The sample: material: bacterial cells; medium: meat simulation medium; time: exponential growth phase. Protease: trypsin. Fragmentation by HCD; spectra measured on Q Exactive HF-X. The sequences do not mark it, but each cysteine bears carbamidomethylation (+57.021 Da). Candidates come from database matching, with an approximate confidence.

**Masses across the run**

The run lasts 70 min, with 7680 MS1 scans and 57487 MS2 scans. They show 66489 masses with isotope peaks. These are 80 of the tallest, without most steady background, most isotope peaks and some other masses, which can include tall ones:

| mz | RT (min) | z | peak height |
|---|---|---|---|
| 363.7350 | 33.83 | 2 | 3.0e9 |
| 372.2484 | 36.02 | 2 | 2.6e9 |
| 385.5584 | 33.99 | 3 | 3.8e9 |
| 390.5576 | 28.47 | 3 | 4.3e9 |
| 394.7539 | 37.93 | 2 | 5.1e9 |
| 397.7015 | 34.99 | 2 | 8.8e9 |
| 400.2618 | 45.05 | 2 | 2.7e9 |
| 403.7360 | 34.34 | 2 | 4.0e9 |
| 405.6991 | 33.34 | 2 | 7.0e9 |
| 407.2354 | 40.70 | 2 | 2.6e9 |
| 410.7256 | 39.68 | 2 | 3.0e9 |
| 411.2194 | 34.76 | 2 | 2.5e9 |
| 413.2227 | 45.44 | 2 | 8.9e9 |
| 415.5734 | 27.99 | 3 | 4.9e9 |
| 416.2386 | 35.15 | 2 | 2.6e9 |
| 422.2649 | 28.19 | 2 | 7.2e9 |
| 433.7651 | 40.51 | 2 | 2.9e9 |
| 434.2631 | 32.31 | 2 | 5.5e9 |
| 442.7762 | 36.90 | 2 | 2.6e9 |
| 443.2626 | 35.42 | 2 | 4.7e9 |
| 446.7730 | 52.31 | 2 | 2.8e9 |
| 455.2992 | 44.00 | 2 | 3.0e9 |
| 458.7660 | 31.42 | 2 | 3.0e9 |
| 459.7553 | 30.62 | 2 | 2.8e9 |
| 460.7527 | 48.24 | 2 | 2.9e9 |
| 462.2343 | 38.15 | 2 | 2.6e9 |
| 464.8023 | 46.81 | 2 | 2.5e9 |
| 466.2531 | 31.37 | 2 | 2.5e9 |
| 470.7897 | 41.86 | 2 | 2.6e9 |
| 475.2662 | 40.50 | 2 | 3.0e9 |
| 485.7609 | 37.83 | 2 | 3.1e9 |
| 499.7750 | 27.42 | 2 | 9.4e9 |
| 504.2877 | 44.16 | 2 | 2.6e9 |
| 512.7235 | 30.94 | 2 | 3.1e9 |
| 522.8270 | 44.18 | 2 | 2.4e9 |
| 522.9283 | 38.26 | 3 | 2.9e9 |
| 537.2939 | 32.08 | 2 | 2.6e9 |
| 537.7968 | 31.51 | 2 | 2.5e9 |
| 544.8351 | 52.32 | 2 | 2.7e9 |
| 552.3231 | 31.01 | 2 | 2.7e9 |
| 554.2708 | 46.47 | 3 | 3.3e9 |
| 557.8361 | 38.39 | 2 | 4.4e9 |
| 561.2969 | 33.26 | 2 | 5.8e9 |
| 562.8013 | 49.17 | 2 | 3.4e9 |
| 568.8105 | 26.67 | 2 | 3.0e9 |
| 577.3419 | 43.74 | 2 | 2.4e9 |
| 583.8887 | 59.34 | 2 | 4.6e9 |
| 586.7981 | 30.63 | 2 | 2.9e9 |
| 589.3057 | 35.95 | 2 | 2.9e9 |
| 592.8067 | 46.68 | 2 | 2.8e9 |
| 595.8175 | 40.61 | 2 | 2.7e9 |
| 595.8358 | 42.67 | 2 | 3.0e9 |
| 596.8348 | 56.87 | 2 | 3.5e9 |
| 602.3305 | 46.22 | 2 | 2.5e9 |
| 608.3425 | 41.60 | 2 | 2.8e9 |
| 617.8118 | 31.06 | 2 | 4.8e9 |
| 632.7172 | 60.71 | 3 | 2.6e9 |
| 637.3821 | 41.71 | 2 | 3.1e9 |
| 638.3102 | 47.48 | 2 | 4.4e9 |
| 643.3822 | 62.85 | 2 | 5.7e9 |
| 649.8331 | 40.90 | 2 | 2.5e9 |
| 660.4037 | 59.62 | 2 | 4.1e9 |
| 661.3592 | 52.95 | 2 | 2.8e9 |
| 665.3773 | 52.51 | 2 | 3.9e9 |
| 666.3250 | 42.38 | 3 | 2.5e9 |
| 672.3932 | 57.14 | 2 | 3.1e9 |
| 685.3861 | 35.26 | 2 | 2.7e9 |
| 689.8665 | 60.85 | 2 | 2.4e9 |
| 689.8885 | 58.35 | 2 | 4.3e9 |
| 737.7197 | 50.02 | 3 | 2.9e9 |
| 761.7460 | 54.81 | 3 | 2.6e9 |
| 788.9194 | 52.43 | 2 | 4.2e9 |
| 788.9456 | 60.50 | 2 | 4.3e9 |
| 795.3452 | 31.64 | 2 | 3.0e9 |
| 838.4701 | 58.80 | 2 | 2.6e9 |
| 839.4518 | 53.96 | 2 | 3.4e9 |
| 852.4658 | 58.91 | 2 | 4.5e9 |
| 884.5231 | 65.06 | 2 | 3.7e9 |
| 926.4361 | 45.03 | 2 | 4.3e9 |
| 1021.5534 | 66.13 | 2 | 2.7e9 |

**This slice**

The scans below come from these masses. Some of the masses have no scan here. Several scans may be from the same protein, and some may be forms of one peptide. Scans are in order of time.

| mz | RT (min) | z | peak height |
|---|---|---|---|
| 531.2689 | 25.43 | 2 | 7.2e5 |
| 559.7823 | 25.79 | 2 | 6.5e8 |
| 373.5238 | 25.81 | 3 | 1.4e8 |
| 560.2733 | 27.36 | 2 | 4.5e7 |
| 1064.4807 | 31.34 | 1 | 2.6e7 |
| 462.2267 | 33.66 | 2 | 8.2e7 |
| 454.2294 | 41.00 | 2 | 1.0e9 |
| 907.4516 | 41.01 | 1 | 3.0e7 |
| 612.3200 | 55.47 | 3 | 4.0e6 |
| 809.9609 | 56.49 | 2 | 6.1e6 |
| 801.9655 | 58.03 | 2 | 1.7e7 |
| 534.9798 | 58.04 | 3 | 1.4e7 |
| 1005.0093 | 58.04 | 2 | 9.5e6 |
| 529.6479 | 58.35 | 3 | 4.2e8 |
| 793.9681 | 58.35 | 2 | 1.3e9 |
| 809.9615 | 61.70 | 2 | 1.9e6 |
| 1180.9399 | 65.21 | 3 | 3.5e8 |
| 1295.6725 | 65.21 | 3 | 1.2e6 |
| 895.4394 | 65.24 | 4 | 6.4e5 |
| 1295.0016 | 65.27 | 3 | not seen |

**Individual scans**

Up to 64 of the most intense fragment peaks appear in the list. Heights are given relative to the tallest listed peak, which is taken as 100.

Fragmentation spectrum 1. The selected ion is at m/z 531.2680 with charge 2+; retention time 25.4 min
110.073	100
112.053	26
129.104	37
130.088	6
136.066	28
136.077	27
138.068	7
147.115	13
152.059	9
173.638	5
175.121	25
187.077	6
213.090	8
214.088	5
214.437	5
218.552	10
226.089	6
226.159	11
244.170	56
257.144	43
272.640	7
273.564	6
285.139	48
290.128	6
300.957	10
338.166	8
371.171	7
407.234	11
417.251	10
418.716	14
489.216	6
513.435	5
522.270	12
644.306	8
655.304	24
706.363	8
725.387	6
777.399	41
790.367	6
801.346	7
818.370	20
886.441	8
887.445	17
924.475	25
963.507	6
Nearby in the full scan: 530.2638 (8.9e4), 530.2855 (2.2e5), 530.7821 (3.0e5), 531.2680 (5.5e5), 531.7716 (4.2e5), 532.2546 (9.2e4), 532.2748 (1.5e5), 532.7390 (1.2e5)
Match: HFAGNQYPK
Estimated confidence: 99%
Fragment ions: imm(H) at 110.073, y(1)-H2O at 129.104, y(1)-NH3 at 130.088, imm(Y) at 136.077, y(1) at 147.115, y(2)-H2O at 226.159, y(2) at 244.170, a(2) at 257.144, b(2) at 285.139, b(3)-H2O at 338.166, internal AGNQ at 371.171, y(3) at 407.234, precursor-H2O 2+ at 522.270, b(6) at 655.304, y(6) at 706.363, y(7) at 777.399, b(7)-NH3 at 801.346, b(7) at 818.370, y(8) at 924.475

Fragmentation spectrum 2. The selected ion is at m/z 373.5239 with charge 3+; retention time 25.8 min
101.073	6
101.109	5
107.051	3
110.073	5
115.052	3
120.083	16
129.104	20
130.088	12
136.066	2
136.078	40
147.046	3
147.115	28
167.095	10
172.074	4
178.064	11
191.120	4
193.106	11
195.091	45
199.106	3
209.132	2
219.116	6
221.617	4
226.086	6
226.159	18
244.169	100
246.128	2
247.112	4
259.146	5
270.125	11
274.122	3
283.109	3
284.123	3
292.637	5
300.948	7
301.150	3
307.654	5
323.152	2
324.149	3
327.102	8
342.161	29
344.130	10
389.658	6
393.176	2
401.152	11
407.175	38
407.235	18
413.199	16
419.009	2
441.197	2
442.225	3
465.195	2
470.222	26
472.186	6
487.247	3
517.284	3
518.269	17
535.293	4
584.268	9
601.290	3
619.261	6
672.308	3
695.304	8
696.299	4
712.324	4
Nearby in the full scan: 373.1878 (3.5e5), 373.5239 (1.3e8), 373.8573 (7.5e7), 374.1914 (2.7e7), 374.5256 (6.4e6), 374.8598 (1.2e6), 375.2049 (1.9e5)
Compared with scan 1, this peptide measures about 57.03 Da heavier. The peaks in common include that scan's y(1), y(2) and y(3). Shifted by that mass: scan 1's b(2) to 342.161 (b(3) here), b(6) to 712.324 (b(7) here).
Match: GHFAGNQYPK
Estimated confidence: 99%
Fragment ions: imm(Q) at 101.073, imm(K) at 101.109, imm(H) at 110.073, imm(F) at 120.083, y(1)-H2O at 129.104, y(1)-NH3 at 130.088, imm(Y) at 136.078, y(1) at 147.115, a(2) at 167.095, internal GN at 172.074, internal FA-CO at 191.120, b(2) at 195.091, internal FA at 219.116, y(2)-H2O at 226.159, y(2) at 244.169, b(6)-NH3 2+ at 284.123, b(6) 2+ at 292.637, b(3)-H2O at 324.149, b(3) at 342.161, y(3) at 407.235, b(4) at 413.199, a(5) at 442.225, b(5) at 470.222, y(4)-H2O at 517.284, y(4)-NH3 at 518.269, y(4) at 535.293, b(6) at 584.268, b(7)-NH3 at 695.304, b(7) at 712.324

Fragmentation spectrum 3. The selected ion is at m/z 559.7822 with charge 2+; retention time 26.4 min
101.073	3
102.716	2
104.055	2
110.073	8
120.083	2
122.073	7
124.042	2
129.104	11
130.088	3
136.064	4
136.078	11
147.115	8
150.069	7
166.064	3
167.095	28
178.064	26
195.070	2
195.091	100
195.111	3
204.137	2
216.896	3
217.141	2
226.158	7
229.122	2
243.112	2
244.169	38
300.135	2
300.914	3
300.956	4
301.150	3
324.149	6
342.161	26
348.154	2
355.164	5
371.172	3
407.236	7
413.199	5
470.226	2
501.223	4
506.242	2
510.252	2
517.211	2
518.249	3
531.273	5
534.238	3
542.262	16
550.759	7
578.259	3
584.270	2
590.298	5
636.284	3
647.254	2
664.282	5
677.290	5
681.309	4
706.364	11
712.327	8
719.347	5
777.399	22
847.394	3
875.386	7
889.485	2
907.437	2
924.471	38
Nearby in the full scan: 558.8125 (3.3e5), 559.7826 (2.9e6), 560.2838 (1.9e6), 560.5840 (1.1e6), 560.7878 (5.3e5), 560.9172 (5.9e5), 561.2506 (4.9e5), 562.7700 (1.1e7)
The same neutral mass as scan 2, at another charge. Shared peaks include that scan's b(3), b(4), b(5), b(6), b(7), y(1), y(2) and y(3).
Match: GHFAGNQYPK
Estimated confidence: 99%
Fragment ions: imm(Q) at 101.073, imm(H) at 110.073, imm(F) at 120.083, y(1)-H2O at 129.104, y(1)-NH3 at 130.088, imm(Y) at 136.078, y(1) at 147.115, a(2) at 167.095, b(2) at 195.091, y(2)-H2O at 226.158, internal NQ at 243.112, y(2) at 244.169, internal GNQ at 300.135, b(3)-H2O at 324.149, b(3) at 342.161, b(7)-NH3 2+ at 348.154, internal AGNQ at 371.172, y(3) at 407.236, b(4) at 413.199, b(5) at 470.226, y(9) 2+ at 531.273, b(6) at 584.270, y(6) at 706.364, b(7) at 712.327, y(7) at 777.399, a(8) at 847.394, b(8) at 875.386, y(8)-NH3 at 907.437, y(8) at 924.471

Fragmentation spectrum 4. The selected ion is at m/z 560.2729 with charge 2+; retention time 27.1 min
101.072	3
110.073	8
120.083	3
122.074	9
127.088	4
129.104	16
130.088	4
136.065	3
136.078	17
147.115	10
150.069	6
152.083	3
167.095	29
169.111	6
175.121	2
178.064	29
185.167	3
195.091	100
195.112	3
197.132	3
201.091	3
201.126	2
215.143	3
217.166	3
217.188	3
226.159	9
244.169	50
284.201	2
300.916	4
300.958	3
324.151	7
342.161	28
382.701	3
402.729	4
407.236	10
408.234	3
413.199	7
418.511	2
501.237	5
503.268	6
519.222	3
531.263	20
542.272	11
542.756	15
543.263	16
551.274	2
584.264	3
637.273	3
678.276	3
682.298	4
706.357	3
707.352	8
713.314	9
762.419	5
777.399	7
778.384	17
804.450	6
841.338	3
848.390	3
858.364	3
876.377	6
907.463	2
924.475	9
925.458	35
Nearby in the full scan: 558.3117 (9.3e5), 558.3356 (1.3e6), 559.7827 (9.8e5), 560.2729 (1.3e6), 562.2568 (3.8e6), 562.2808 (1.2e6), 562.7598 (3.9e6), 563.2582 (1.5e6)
Relative to scan 2, this peptide measures about 0.98 Da heavier. Recurring here: scan 2's b(2), b(3), b(4), b(6), y(1), y(2) and y(3). Moved by the same mass: scan 2's b(7) to 713.314.
Match: GHFAGNQ[+0.9840]YPK
Estimated confidence: 70%
Runners-up: GHFAGN[+0.9840]QYPK (30%)
Fragment ions, assuming the first: imm(H) at 110.073, imm(F) at 120.083, y(1)-H2O at 129.104, y(1)-NH3 at 130.088, imm(Y) at 136.078, y(1) at 147.115, a(2) at 167.095, b(2) at 195.091, y(2)-H2O at 226.159, y(2) at 244.169, b(3)-H2O at 324.151, b(3) at 342.161, y(3) at 407.236, b(4) at 413.199, precursor-H2O 2+ at 551.274, b(6) at 584.264, y(6) at 707.352, b(7) at 713.314, y(7) at 778.384, b(8)-H2O at 858.364, b(8) at 876.377, y(8) at 925.458

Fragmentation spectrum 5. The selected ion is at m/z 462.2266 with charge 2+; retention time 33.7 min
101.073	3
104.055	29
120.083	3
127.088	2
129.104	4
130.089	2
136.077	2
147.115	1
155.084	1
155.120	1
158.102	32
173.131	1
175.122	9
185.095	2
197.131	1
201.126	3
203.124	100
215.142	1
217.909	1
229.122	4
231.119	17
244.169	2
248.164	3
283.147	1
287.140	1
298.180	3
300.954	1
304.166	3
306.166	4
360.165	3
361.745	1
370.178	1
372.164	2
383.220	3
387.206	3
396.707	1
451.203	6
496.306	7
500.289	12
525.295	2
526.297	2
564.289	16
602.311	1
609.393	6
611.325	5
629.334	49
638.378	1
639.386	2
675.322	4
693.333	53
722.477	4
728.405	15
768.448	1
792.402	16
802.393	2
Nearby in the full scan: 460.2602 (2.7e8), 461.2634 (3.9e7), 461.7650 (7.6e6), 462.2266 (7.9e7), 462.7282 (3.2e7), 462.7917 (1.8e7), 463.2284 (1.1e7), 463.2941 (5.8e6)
Match: MVELM[+15.9949]ER
Estimated confidence: 99%
Fragment ions: imm(M) at 104.055, y(1) at 175.122, internal VE-CO at 201.126, a(2) at 203.124, internal VE at 229.122, b(2) at 231.119, y(2)-NH3 at 287.140, y(2) at 304.166, b(3) at 360.165, y(3)-CH4SO at 387.206, y(6) 2+ at 396.707, y(3) at 451.203, y(4)-CH4SO at 500.289, y(4) at 564.289, y(5)-CH4SO at 629.334, y(5)-H2O at 675.322, y(5) at 693.333, y(6)-CH4SO at 728.405, y(6) at 792.402
Likely interfering peptide: TTLIIAHR [z=2] - y(3) at 383.220, y(4) at 496.306, y(5) at 609.393, y(6) at 722.477

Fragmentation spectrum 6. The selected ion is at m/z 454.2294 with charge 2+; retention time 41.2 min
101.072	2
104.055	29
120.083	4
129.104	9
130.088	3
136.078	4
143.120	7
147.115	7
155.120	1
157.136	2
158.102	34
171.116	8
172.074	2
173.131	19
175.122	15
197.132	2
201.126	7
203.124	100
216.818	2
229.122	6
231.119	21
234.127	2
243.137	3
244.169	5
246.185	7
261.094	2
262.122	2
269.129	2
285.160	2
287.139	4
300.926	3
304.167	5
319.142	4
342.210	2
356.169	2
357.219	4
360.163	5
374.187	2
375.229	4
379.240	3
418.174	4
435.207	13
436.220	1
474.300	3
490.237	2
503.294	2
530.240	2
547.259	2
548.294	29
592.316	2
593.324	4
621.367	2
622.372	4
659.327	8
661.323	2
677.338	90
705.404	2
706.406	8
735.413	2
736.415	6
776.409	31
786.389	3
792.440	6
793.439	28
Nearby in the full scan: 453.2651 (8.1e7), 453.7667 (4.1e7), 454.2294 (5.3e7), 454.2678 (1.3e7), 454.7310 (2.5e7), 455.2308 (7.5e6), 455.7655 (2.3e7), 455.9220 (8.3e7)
Against scan 5, the neutral mass is about 15.99 Da lighter. Recurring here: scan 5's b(2), b(3), y(1) and y(2). Shifted by that mass: that scan's y(3) to 435.207, y(4) to 548.294, y(5) to 677.338, y(6) to 776.409.
Match: MVELMER
Estimated confidence: 99%
Fragment ions: imm(M) at 104.055, y(1) at 175.122, internal VE-CO at 201.126, a(2) at 203.124, internal VE at 229.122, b(2) at 231.119, internal EL at 243.137, internal ME at 261.094, y(2)-NH3 at 287.139, y(2) at 304.167, b(3) at 360.163, y(3) at 435.207, y(4) at 548.294, y(5)-H2O at 659.327, y(5) at 677.338, y(6) at 776.409

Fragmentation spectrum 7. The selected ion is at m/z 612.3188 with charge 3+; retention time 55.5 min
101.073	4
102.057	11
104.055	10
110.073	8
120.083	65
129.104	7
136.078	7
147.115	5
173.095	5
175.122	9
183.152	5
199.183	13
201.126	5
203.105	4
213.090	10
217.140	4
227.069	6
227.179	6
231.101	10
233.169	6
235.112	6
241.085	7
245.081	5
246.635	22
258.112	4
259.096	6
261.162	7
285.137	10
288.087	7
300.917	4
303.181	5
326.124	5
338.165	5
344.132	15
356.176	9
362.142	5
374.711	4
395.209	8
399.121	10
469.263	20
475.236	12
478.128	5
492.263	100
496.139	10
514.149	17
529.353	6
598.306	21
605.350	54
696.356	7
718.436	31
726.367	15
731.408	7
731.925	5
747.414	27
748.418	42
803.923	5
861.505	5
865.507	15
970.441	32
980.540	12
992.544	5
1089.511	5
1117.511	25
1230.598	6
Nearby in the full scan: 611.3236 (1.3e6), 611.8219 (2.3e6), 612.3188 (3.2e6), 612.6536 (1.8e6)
Match: HFALEQEDFILPGYR
Estimated confidence: 99%
Fragment ions: imm(Q) at 101.073, imm(E) at 102.057, imm(H) at 110.073, imm(F) at 120.083, imm(Y) at 136.078, y(1) at 175.122, internal IL-CO at 199.183, internal ED-H2O at 227.069, internal IL at 227.179, internal FI-CO at 233.169, internal ED at 245.081, y(4) 2+ at 246.635, internal EQ at 258.112, internal FI at 261.162, b(2) at 285.137, y(5) 2+ at 303.181, b(3)-H2O at 338.165, b(3) at 356.176, y(3) at 395.209, b(4) at 469.263, y(4)-NH3 at 475.236, y(4) at 492.263, b(5) at 598.306, y(5) at 605.350, y(6) at 718.436, b(6) at 726.367, y(7) at 865.507, b(8) at 970.441, y(8) at 980.540, a(9) at 1089.511, b(9) at 1117.511, b(10) at 1230.598

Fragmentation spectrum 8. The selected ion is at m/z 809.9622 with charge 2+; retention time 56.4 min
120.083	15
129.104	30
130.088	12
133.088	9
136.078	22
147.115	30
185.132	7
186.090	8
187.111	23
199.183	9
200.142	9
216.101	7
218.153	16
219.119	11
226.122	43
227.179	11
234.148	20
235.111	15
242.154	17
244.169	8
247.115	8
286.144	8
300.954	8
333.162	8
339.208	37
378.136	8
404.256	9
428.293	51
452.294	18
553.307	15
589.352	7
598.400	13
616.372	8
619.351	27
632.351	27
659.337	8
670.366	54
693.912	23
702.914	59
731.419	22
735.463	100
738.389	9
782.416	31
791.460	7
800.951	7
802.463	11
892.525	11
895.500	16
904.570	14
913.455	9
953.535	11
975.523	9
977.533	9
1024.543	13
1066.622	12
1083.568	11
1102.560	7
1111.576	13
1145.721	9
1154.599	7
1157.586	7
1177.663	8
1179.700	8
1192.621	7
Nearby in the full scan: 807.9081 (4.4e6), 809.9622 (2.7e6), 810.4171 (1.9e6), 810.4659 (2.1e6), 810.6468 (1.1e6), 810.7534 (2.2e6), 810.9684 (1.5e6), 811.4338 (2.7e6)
Match: DVPQLIW[+31.9898]HGLPLAK
Estimated confidence: 90%
Fragment ions: y(1)-H2O at 129.104, y(1)-NH3 at 130.088, y(1) at 147.115, a(2) at 187.111, y(2)-H2O at 200.142, y(2) at 218.153, internal PQL at 339.208, y(4) at 428.293, internal PQLI at 452.294, b(5) at 553.307, y(6) at 598.400, internal PQLIW[+31.9898] at 670.366, y(12) 2+ at 702.914, y(7) at 735.463, precursor-H2O 2+ at 800.951, y(8) at 953.535, y(9) at 1066.622, y(10) at 1179.700

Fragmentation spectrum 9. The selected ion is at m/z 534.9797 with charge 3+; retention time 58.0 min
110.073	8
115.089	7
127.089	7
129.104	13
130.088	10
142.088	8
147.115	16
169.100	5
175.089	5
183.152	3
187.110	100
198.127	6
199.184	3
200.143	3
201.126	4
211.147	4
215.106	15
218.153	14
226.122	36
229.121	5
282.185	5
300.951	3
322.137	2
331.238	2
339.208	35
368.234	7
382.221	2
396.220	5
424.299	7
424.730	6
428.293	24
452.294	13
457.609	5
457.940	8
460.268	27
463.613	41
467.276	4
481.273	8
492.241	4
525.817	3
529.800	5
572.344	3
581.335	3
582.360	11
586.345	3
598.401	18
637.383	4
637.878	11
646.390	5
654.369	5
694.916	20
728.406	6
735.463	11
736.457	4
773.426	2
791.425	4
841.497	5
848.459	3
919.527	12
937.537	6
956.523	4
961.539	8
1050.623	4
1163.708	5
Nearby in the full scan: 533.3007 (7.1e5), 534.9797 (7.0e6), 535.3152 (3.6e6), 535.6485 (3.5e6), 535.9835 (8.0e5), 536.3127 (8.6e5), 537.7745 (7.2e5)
Against scan 8, the neutral mass is about 15.99 Da lighter. The peaks in common include that scan's y(1), y(2), y(4), y(6) and y(7). Moved by the same mass, divided by the ion's charge: scan 8's y(8) to 937.537, y(9) to 1050.623, y(10) to 1163.708, y(12) 2+ to 694.916.
Match: DVPQLIW[+15.9949]HGLPLAK
Estimated confidence: 90%
Fragment ions: imm(H) at 110.073, y(1)-H2O at 129.104, y(1)-NH3 at 130.088, y(1) at 147.115, internal LP-CO at 183.152, a(2) at 187.110, internal PQ-CO at 198.127, y(2)-H2O at 200.143, y(2)-NH3 at 201.126, internal LP at 211.147, b(2) at 215.106, y(2) at 218.153, internal PQ at 226.122, internal PLA at 282.185, y(3) at 331.238, internal PQL at 339.208, y(7) 2+ at 368.234, y(4) at 428.293, internal PQLI at 452.294, y(12) 3+ at 463.613, y(9) 2+ at 525.817, y(10) 2+ at 582.360, y(6) at 598.401, y(11)-NH3 2+ at 637.878, y(11) 2+ at 646.390, internal PQLIW[+15.9949] at 654.369, y(12) 2+ at 694.916, y(7) at 735.463, y(8) at 937.537, y(9) at 1050.623, y(10) at 1163.708

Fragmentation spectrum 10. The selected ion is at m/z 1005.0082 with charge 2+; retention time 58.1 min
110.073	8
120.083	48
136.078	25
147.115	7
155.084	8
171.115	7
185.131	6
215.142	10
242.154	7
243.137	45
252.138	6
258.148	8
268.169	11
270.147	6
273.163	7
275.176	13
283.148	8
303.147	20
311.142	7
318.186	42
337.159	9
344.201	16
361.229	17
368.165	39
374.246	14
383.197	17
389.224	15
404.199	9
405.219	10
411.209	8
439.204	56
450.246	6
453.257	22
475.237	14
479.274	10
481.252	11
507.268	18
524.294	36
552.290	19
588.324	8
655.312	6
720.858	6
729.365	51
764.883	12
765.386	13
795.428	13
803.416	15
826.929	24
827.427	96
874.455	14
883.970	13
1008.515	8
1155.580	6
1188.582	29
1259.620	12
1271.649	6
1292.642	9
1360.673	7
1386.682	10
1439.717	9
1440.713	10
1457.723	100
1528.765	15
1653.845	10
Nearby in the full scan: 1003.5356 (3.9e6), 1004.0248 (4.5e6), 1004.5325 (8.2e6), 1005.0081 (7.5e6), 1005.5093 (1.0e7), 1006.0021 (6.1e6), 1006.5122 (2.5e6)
Match: LGFYAPTAGQEASQLATHF
Estimated confidence: 99%
Fragment ions: imm(H) at 110.073, imm(F) at 120.083, imm(Y) at 136.078, b(2) at 171.115, internal LA at 185.131, internal QL at 242.154, internal APT-H2O at 252.138, internal APT at 270.147, internal FY-CO at 283.148, y(2) at 303.147, internal FY at 311.142, b(3) at 318.186, internal GFY at 368.165, y(3) at 404.199, internal GFYA at 439.204, a(4) at 453.257, y(4) at 475.237, b(4) at 481.252, a(5) at 524.294, b(5) at 552.290, y(5) at 588.324, y(14)-NH3 2+ at 720.858, y(14) 2+ at 729.365, y(15) 2+ at 764.883, y(15) 2+ isotope at 765.386, y(7) at 803.416, y(8) at 874.455, y(11) at 1188.582, y(12) at 1259.620, y(13) at 1360.673, y(14)-H2O at 1439.717, y(14)-H2O isotope at 1440.713, y(14) at 1457.723, y(15) at 1528.765

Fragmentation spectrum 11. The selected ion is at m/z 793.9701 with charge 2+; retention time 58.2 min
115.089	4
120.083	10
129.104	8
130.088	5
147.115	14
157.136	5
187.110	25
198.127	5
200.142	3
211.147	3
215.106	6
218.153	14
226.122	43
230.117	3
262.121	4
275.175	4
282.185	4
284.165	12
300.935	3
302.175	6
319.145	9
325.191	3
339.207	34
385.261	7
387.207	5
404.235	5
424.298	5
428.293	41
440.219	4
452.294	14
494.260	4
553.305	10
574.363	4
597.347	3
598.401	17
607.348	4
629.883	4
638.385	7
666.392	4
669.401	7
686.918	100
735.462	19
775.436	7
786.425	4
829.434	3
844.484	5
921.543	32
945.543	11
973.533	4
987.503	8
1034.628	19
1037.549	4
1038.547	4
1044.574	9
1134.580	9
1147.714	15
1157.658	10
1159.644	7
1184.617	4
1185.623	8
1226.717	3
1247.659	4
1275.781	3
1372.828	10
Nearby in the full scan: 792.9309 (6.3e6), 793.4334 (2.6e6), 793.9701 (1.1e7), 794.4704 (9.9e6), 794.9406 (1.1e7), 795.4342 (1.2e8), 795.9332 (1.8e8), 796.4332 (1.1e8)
Relative to scan 9, the neutral mass is about 15.99 Da lighter. Recurring here: scan 9's b(2), y(1), y(2), y(4), y(6) and y(7). Shifted by that mass, divided by the ion's charge: that scan's y(8) to 921.543, y(9) to 1034.628, y(10) to 1147.714, y(10) 2+ to 574.363, y(11) 2+ to 638.385.
Match: DVPQLIWHGLPLAK
Estimated confidence: 99%
Fragment ions: y(1)-H2O at 129.104, y(1)-NH3 at 130.088, y(1) at 147.115, a(2) at 187.110, internal PQ-CO at 198.127, y(2)-H2O at 200.142, internal LP at 211.147, b(2) at 215.106, y(2) at 218.153, internal PQ at 226.122, internal PLA at 282.185, a(3) at 284.165, internal VPQ at 325.191, internal PQL at 339.207, y(4) at 428.293, b(4) at 440.219, internal PQLI at 452.294, internal IWHG at 494.260, b(5) at 553.305, y(10) 2+ at 574.363, y(6) at 598.401, y(11)-NH3 2+ at 629.883, y(11) 2+ at 638.385, b(6) at 666.392, y(12) 2+ at 686.918, y(7) at 735.462, internal PQLIWH at 775.436, y(8) at 921.543, y(9) at 1034.628, y(10) at 1147.714, b(10) at 1159.644, y(11) at 1275.781, y(12) at 1372.828
Likely interfering peptide: FNGILAEGAEVIEVK [z=2] - b(2) at 262.121, b(3) at 319.145, y(8) at 844.484, y(9) at 973.533, y(10) at 1044.574, y(11) at 1157.658

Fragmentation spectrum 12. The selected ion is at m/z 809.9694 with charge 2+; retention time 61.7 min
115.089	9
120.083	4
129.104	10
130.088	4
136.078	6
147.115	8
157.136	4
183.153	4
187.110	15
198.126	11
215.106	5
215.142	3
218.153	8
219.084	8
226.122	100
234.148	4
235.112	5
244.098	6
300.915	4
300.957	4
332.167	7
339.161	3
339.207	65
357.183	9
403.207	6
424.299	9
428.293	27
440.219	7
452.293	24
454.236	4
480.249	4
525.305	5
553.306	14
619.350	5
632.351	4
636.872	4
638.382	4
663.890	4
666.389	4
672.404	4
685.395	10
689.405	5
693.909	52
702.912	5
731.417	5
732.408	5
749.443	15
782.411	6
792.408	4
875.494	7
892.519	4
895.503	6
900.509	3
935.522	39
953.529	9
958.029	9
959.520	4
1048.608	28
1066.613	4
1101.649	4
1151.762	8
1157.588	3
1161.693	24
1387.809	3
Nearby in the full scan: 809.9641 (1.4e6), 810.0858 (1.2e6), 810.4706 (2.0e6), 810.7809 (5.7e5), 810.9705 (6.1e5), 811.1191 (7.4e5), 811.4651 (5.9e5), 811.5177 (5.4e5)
Same precursor as scan 8, but 5 min later. Recurring here: that scan's b(5), y(1), y(2), y(4), y(8), y(9) and y(12) 2+.
Match: DVPQLIW[+31.9898]HGLPLAK
Estimated confidence: 65%
Fragment ions: y(1)-H2O at 129.104, y(1)-NH3 at 130.088, y(1) at 147.115, a(2) at 187.110, b(2) at 215.106, y(2) at 218.153, y(4) at 428.293, b(4) at 440.219, y(9)-NH3 2+ at 525.305, b(5) at 553.306, b(6) at 666.389, y(12) 2+ at 702.912, y(8) at 953.529, y(9) at 1066.613

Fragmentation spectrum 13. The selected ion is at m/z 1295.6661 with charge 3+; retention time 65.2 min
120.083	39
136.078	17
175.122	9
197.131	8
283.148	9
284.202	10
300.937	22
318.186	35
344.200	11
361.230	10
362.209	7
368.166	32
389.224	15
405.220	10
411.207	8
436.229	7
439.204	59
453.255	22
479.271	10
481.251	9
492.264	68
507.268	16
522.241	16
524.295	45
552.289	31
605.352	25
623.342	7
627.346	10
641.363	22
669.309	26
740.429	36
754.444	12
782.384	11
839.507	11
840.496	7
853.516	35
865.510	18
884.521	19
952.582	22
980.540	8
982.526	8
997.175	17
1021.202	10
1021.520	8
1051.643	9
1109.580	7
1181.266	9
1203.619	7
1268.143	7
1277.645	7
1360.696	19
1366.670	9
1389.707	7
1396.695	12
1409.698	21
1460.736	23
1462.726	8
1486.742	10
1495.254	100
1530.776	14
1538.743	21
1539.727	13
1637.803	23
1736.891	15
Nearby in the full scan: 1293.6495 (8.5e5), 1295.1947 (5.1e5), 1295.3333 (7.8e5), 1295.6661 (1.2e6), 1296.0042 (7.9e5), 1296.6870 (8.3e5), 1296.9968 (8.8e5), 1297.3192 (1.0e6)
Match: QGRLGFYAPTAGQEASQLATHFALEQEDFILPGYR with an M+3 precursor
Estimated confidence: 90%
Fragment ions: imm(F) at 120.083, imm(Y) at 136.078, y(1) at 175.122, internal LGF at 318.186, internal GFY at 368.166, internal GFYA at 439.204, internal LGFY at 481.251, y(4) at 492.264, y(5) at 605.352, b(6)-H2O at 641.363, y(7) at 865.510, y(8) at 980.540, y(9) at 1109.580, y(21) 2+ at 1203.619, y(22) 2+ at 1268.143, y(24) 2+ at 1360.696, y(11) at 1366.670, y(12)-NH3 at 1462.726, y(27)-NH3 2+ at 1486.742, y(27) 2+ at 1495.254, y(28) 2+ at 1530.776

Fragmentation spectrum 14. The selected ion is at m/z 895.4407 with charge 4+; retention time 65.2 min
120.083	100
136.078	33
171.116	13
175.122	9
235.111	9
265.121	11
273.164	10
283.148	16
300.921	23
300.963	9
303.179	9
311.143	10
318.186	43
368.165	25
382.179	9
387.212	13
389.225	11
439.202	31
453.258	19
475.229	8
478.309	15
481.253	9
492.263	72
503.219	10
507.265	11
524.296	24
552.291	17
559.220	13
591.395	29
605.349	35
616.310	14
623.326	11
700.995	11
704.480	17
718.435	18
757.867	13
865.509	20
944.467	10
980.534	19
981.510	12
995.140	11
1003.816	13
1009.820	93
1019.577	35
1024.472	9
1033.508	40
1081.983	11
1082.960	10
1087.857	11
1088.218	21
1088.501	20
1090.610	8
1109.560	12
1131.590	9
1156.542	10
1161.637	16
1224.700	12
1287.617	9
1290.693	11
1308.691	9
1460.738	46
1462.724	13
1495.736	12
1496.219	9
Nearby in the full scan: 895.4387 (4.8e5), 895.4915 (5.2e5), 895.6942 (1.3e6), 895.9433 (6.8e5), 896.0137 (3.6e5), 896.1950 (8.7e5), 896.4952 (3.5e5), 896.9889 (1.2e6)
Match: LGFYAPTAGQEASQLATHFALEQEDFILPGYR and a calcium ion in place of two protons (+37.947 Da), position not fixed by the fragments
Estimated confidence: 40%
Fragment ions: imm(F) at 120.083, imm(Y) at 136.078, b(2) at 171.116, y(1) at 175.122, internal YA at 235.111, internal FY-CO at 283.148, y(5) 2+ at 303.179, internal FY at 311.143, b(3) at 318.186, internal GFY at 368.165, internal FYA at 382.179, internal GFYA at 439.202, a(4) at 453.258, b(4) at 481.253, y(4) at 492.263, a(5) at 524.296, b(5) at 552.291, y(5) at 605.349, y(6) at 718.435, y(7) at 865.509, y(8) at 980.534, y(27) 3+ at 1009.820, y(28) 3+ at 1033.508, y(29) 3+ at 1087.857

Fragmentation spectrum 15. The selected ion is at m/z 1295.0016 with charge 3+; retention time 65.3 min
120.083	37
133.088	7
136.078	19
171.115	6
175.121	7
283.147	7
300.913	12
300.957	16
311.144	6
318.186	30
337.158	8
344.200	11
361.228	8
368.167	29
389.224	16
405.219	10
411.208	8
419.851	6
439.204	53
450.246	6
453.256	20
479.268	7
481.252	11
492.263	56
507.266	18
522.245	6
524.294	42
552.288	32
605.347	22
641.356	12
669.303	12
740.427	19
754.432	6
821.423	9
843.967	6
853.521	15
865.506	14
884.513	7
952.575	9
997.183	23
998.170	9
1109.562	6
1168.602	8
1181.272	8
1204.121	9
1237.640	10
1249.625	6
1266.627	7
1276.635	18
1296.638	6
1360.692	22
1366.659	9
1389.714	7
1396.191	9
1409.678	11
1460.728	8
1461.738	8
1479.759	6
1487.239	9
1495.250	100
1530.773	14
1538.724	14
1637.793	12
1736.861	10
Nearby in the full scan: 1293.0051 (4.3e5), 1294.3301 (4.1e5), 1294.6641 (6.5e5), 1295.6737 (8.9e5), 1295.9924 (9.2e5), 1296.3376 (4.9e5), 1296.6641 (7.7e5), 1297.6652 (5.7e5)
Match: QGRLGFYAPTAGQEASQLATHFALEQEDFILPGYR with an M+1 precursor
Estimated confidence: 90%
Fragment ions: imm(F) at 120.083, imm(Y) at 136.078, y(1) at 175.121, internal LGF at 318.186, internal GFY at 368.167, internal GFYA at 439.204, internal LGFY at 481.252, y(4) at 492.263, y(5) at 605.347, b(6)-H2O at 641.356, y(7) at 865.506, y(9) at 1109.562, y(10) at 1237.640, b(24)-H2O 2+ at 1249.625, y(24) 2+ at 1360.692, y(11) at 1366.659, y(25) 2+ at 1396.191, y(12)-H2O at 1461.738, y(12) at 1479.759, y(27) 2+ at 1495.250, y(28) 2+ at 1530.773

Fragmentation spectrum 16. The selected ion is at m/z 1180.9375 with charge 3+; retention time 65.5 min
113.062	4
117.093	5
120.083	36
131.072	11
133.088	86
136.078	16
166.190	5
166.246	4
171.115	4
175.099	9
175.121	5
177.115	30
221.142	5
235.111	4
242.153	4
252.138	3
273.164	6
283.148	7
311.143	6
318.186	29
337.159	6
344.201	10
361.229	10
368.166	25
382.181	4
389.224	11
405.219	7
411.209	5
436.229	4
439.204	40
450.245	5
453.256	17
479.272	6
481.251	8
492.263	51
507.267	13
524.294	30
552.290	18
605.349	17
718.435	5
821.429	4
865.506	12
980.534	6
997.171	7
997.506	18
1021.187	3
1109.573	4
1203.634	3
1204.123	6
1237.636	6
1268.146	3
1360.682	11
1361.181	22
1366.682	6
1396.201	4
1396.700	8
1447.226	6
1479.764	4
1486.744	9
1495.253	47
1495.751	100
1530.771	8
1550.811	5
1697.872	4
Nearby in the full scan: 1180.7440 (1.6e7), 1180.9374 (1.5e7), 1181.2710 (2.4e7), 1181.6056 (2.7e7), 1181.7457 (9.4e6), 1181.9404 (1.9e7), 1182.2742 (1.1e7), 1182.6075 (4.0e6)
Against scan 10, the neutral mass is about 1531.79 Da heavier. Shared peaks include that scan's b(2), b(3), b(4) and b(5). Shifted by that mass, divided by the ion's charge: scan 10's y(14) 2+ to 1495.253 (y(27) 2+ here), y(15) 2+ to 1530.771 (y(28) 2+ here).
Match: LGFYAPTAGQEASQLATHFALEQEDFILPGYR
Estimated confidence: 99%
Fragment ions: imm(F) at 120.083, imm(Y) at 136.078, b(2) at 171.115, y(1) at 175.121, b(3) at 318.186, internal GFY at 368.166, internal FYA at 382.181, internal GFYA at 439.204, a(4) at 453.256, b(4) at 481.251, y(4) at 492.263, a(5) at 524.294, b(5) at 552.290, y(5) at 605.349, y(6) at 718.435, b(8) at 821.429, y(7) at 865.506, y(8) at 980.534, y(9) at 1109.573, y(21) 2+ at 1203.634, y(10) at 1237.636, y(22) 2+ at 1268.146, y(24) 2+ at 1360.682, y(24) 2+ isotope at 1361.181, y(11) at 1366.682, y(25) 2+ at 1396.201, y(25) 2+ isotope at 1396.700, y(12) at 1479.764, y(27)-NH3 2+ at 1486.744, y(27) 2+ at 1495.253, y(27) 2+ isotope at 1495.751, y(28) 2+ at 1530.771, y(13) at 1550.811, y(14) at 1697.872

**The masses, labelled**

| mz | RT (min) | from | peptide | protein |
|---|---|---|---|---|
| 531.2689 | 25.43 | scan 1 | HFAGNQYPK | pdhA |
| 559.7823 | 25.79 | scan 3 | GHFAGNQYPK | pdhA |
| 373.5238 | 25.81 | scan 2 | GHFAGNQYPK | pdhA |
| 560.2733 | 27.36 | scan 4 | GHFAGNQ[+0.9840]YPK (site uncertain) | pdhA |
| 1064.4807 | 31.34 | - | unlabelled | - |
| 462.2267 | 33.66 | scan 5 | MVELM[+15.9949]ER | pdhA |
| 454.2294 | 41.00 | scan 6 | MVELMER | pdhA |
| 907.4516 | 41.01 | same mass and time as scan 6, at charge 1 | MVELMER | pdhA |
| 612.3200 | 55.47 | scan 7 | HFALEQEDFILPGYR | pdhA |
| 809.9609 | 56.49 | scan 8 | DVPQLIW[+31.9898]HGLPLAK | pdhA |
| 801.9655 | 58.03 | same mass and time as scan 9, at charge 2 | DVPQLIW[+15.9949]HGLPLAK | pdhA |
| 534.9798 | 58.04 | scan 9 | DVPQLIW[+15.9949]HGLPLAK | pdhA |
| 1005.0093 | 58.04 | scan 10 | LGFYAPTAGQEASQLATHF | pdhA |
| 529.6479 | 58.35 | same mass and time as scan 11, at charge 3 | DVPQLIWHGLPLAK | pdhA |
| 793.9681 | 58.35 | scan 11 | DVPQLIWHGLPLAK | pdhA |
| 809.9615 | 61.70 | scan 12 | DVPQLIW[+31.9898]HGLPLAK (uncertain) | pdhA, if the peptide is right |
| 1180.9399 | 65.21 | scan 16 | LGFYAPTAGQEASQLATHFALEQEDFILPGYR | pdhA |
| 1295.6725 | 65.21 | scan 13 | QGRLGFYAPTAGQEASQLATHFALEQEDFILPGYR with an M+3 precursor | pdhA |
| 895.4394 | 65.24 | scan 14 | LGFYAPTAGQEASQLATHFALEQEDFILPGYR plus a calcium ion in place of two protons (+37.947 Da), site not determined (only a guess) | pdhA, if the peptide is right |
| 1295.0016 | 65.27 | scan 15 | QGRLGFYAPTAGQEASQLATHFALEQEDFILPGYR with an M+1 precursor | pdhA |

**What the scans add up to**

- Scans 1, 2, 3, 4, 5, 6, 7, 8, 9, 10, 11, 13, 15 and 16: 8 peptides of Pyruvate dehydrogenase E1 component subunit alpha (pdhA, A0A1D2LH44). These scans cover residues 49-55, 72-120 and 127-136 of its 371 residues. Scans 12 and 14 may belong here too.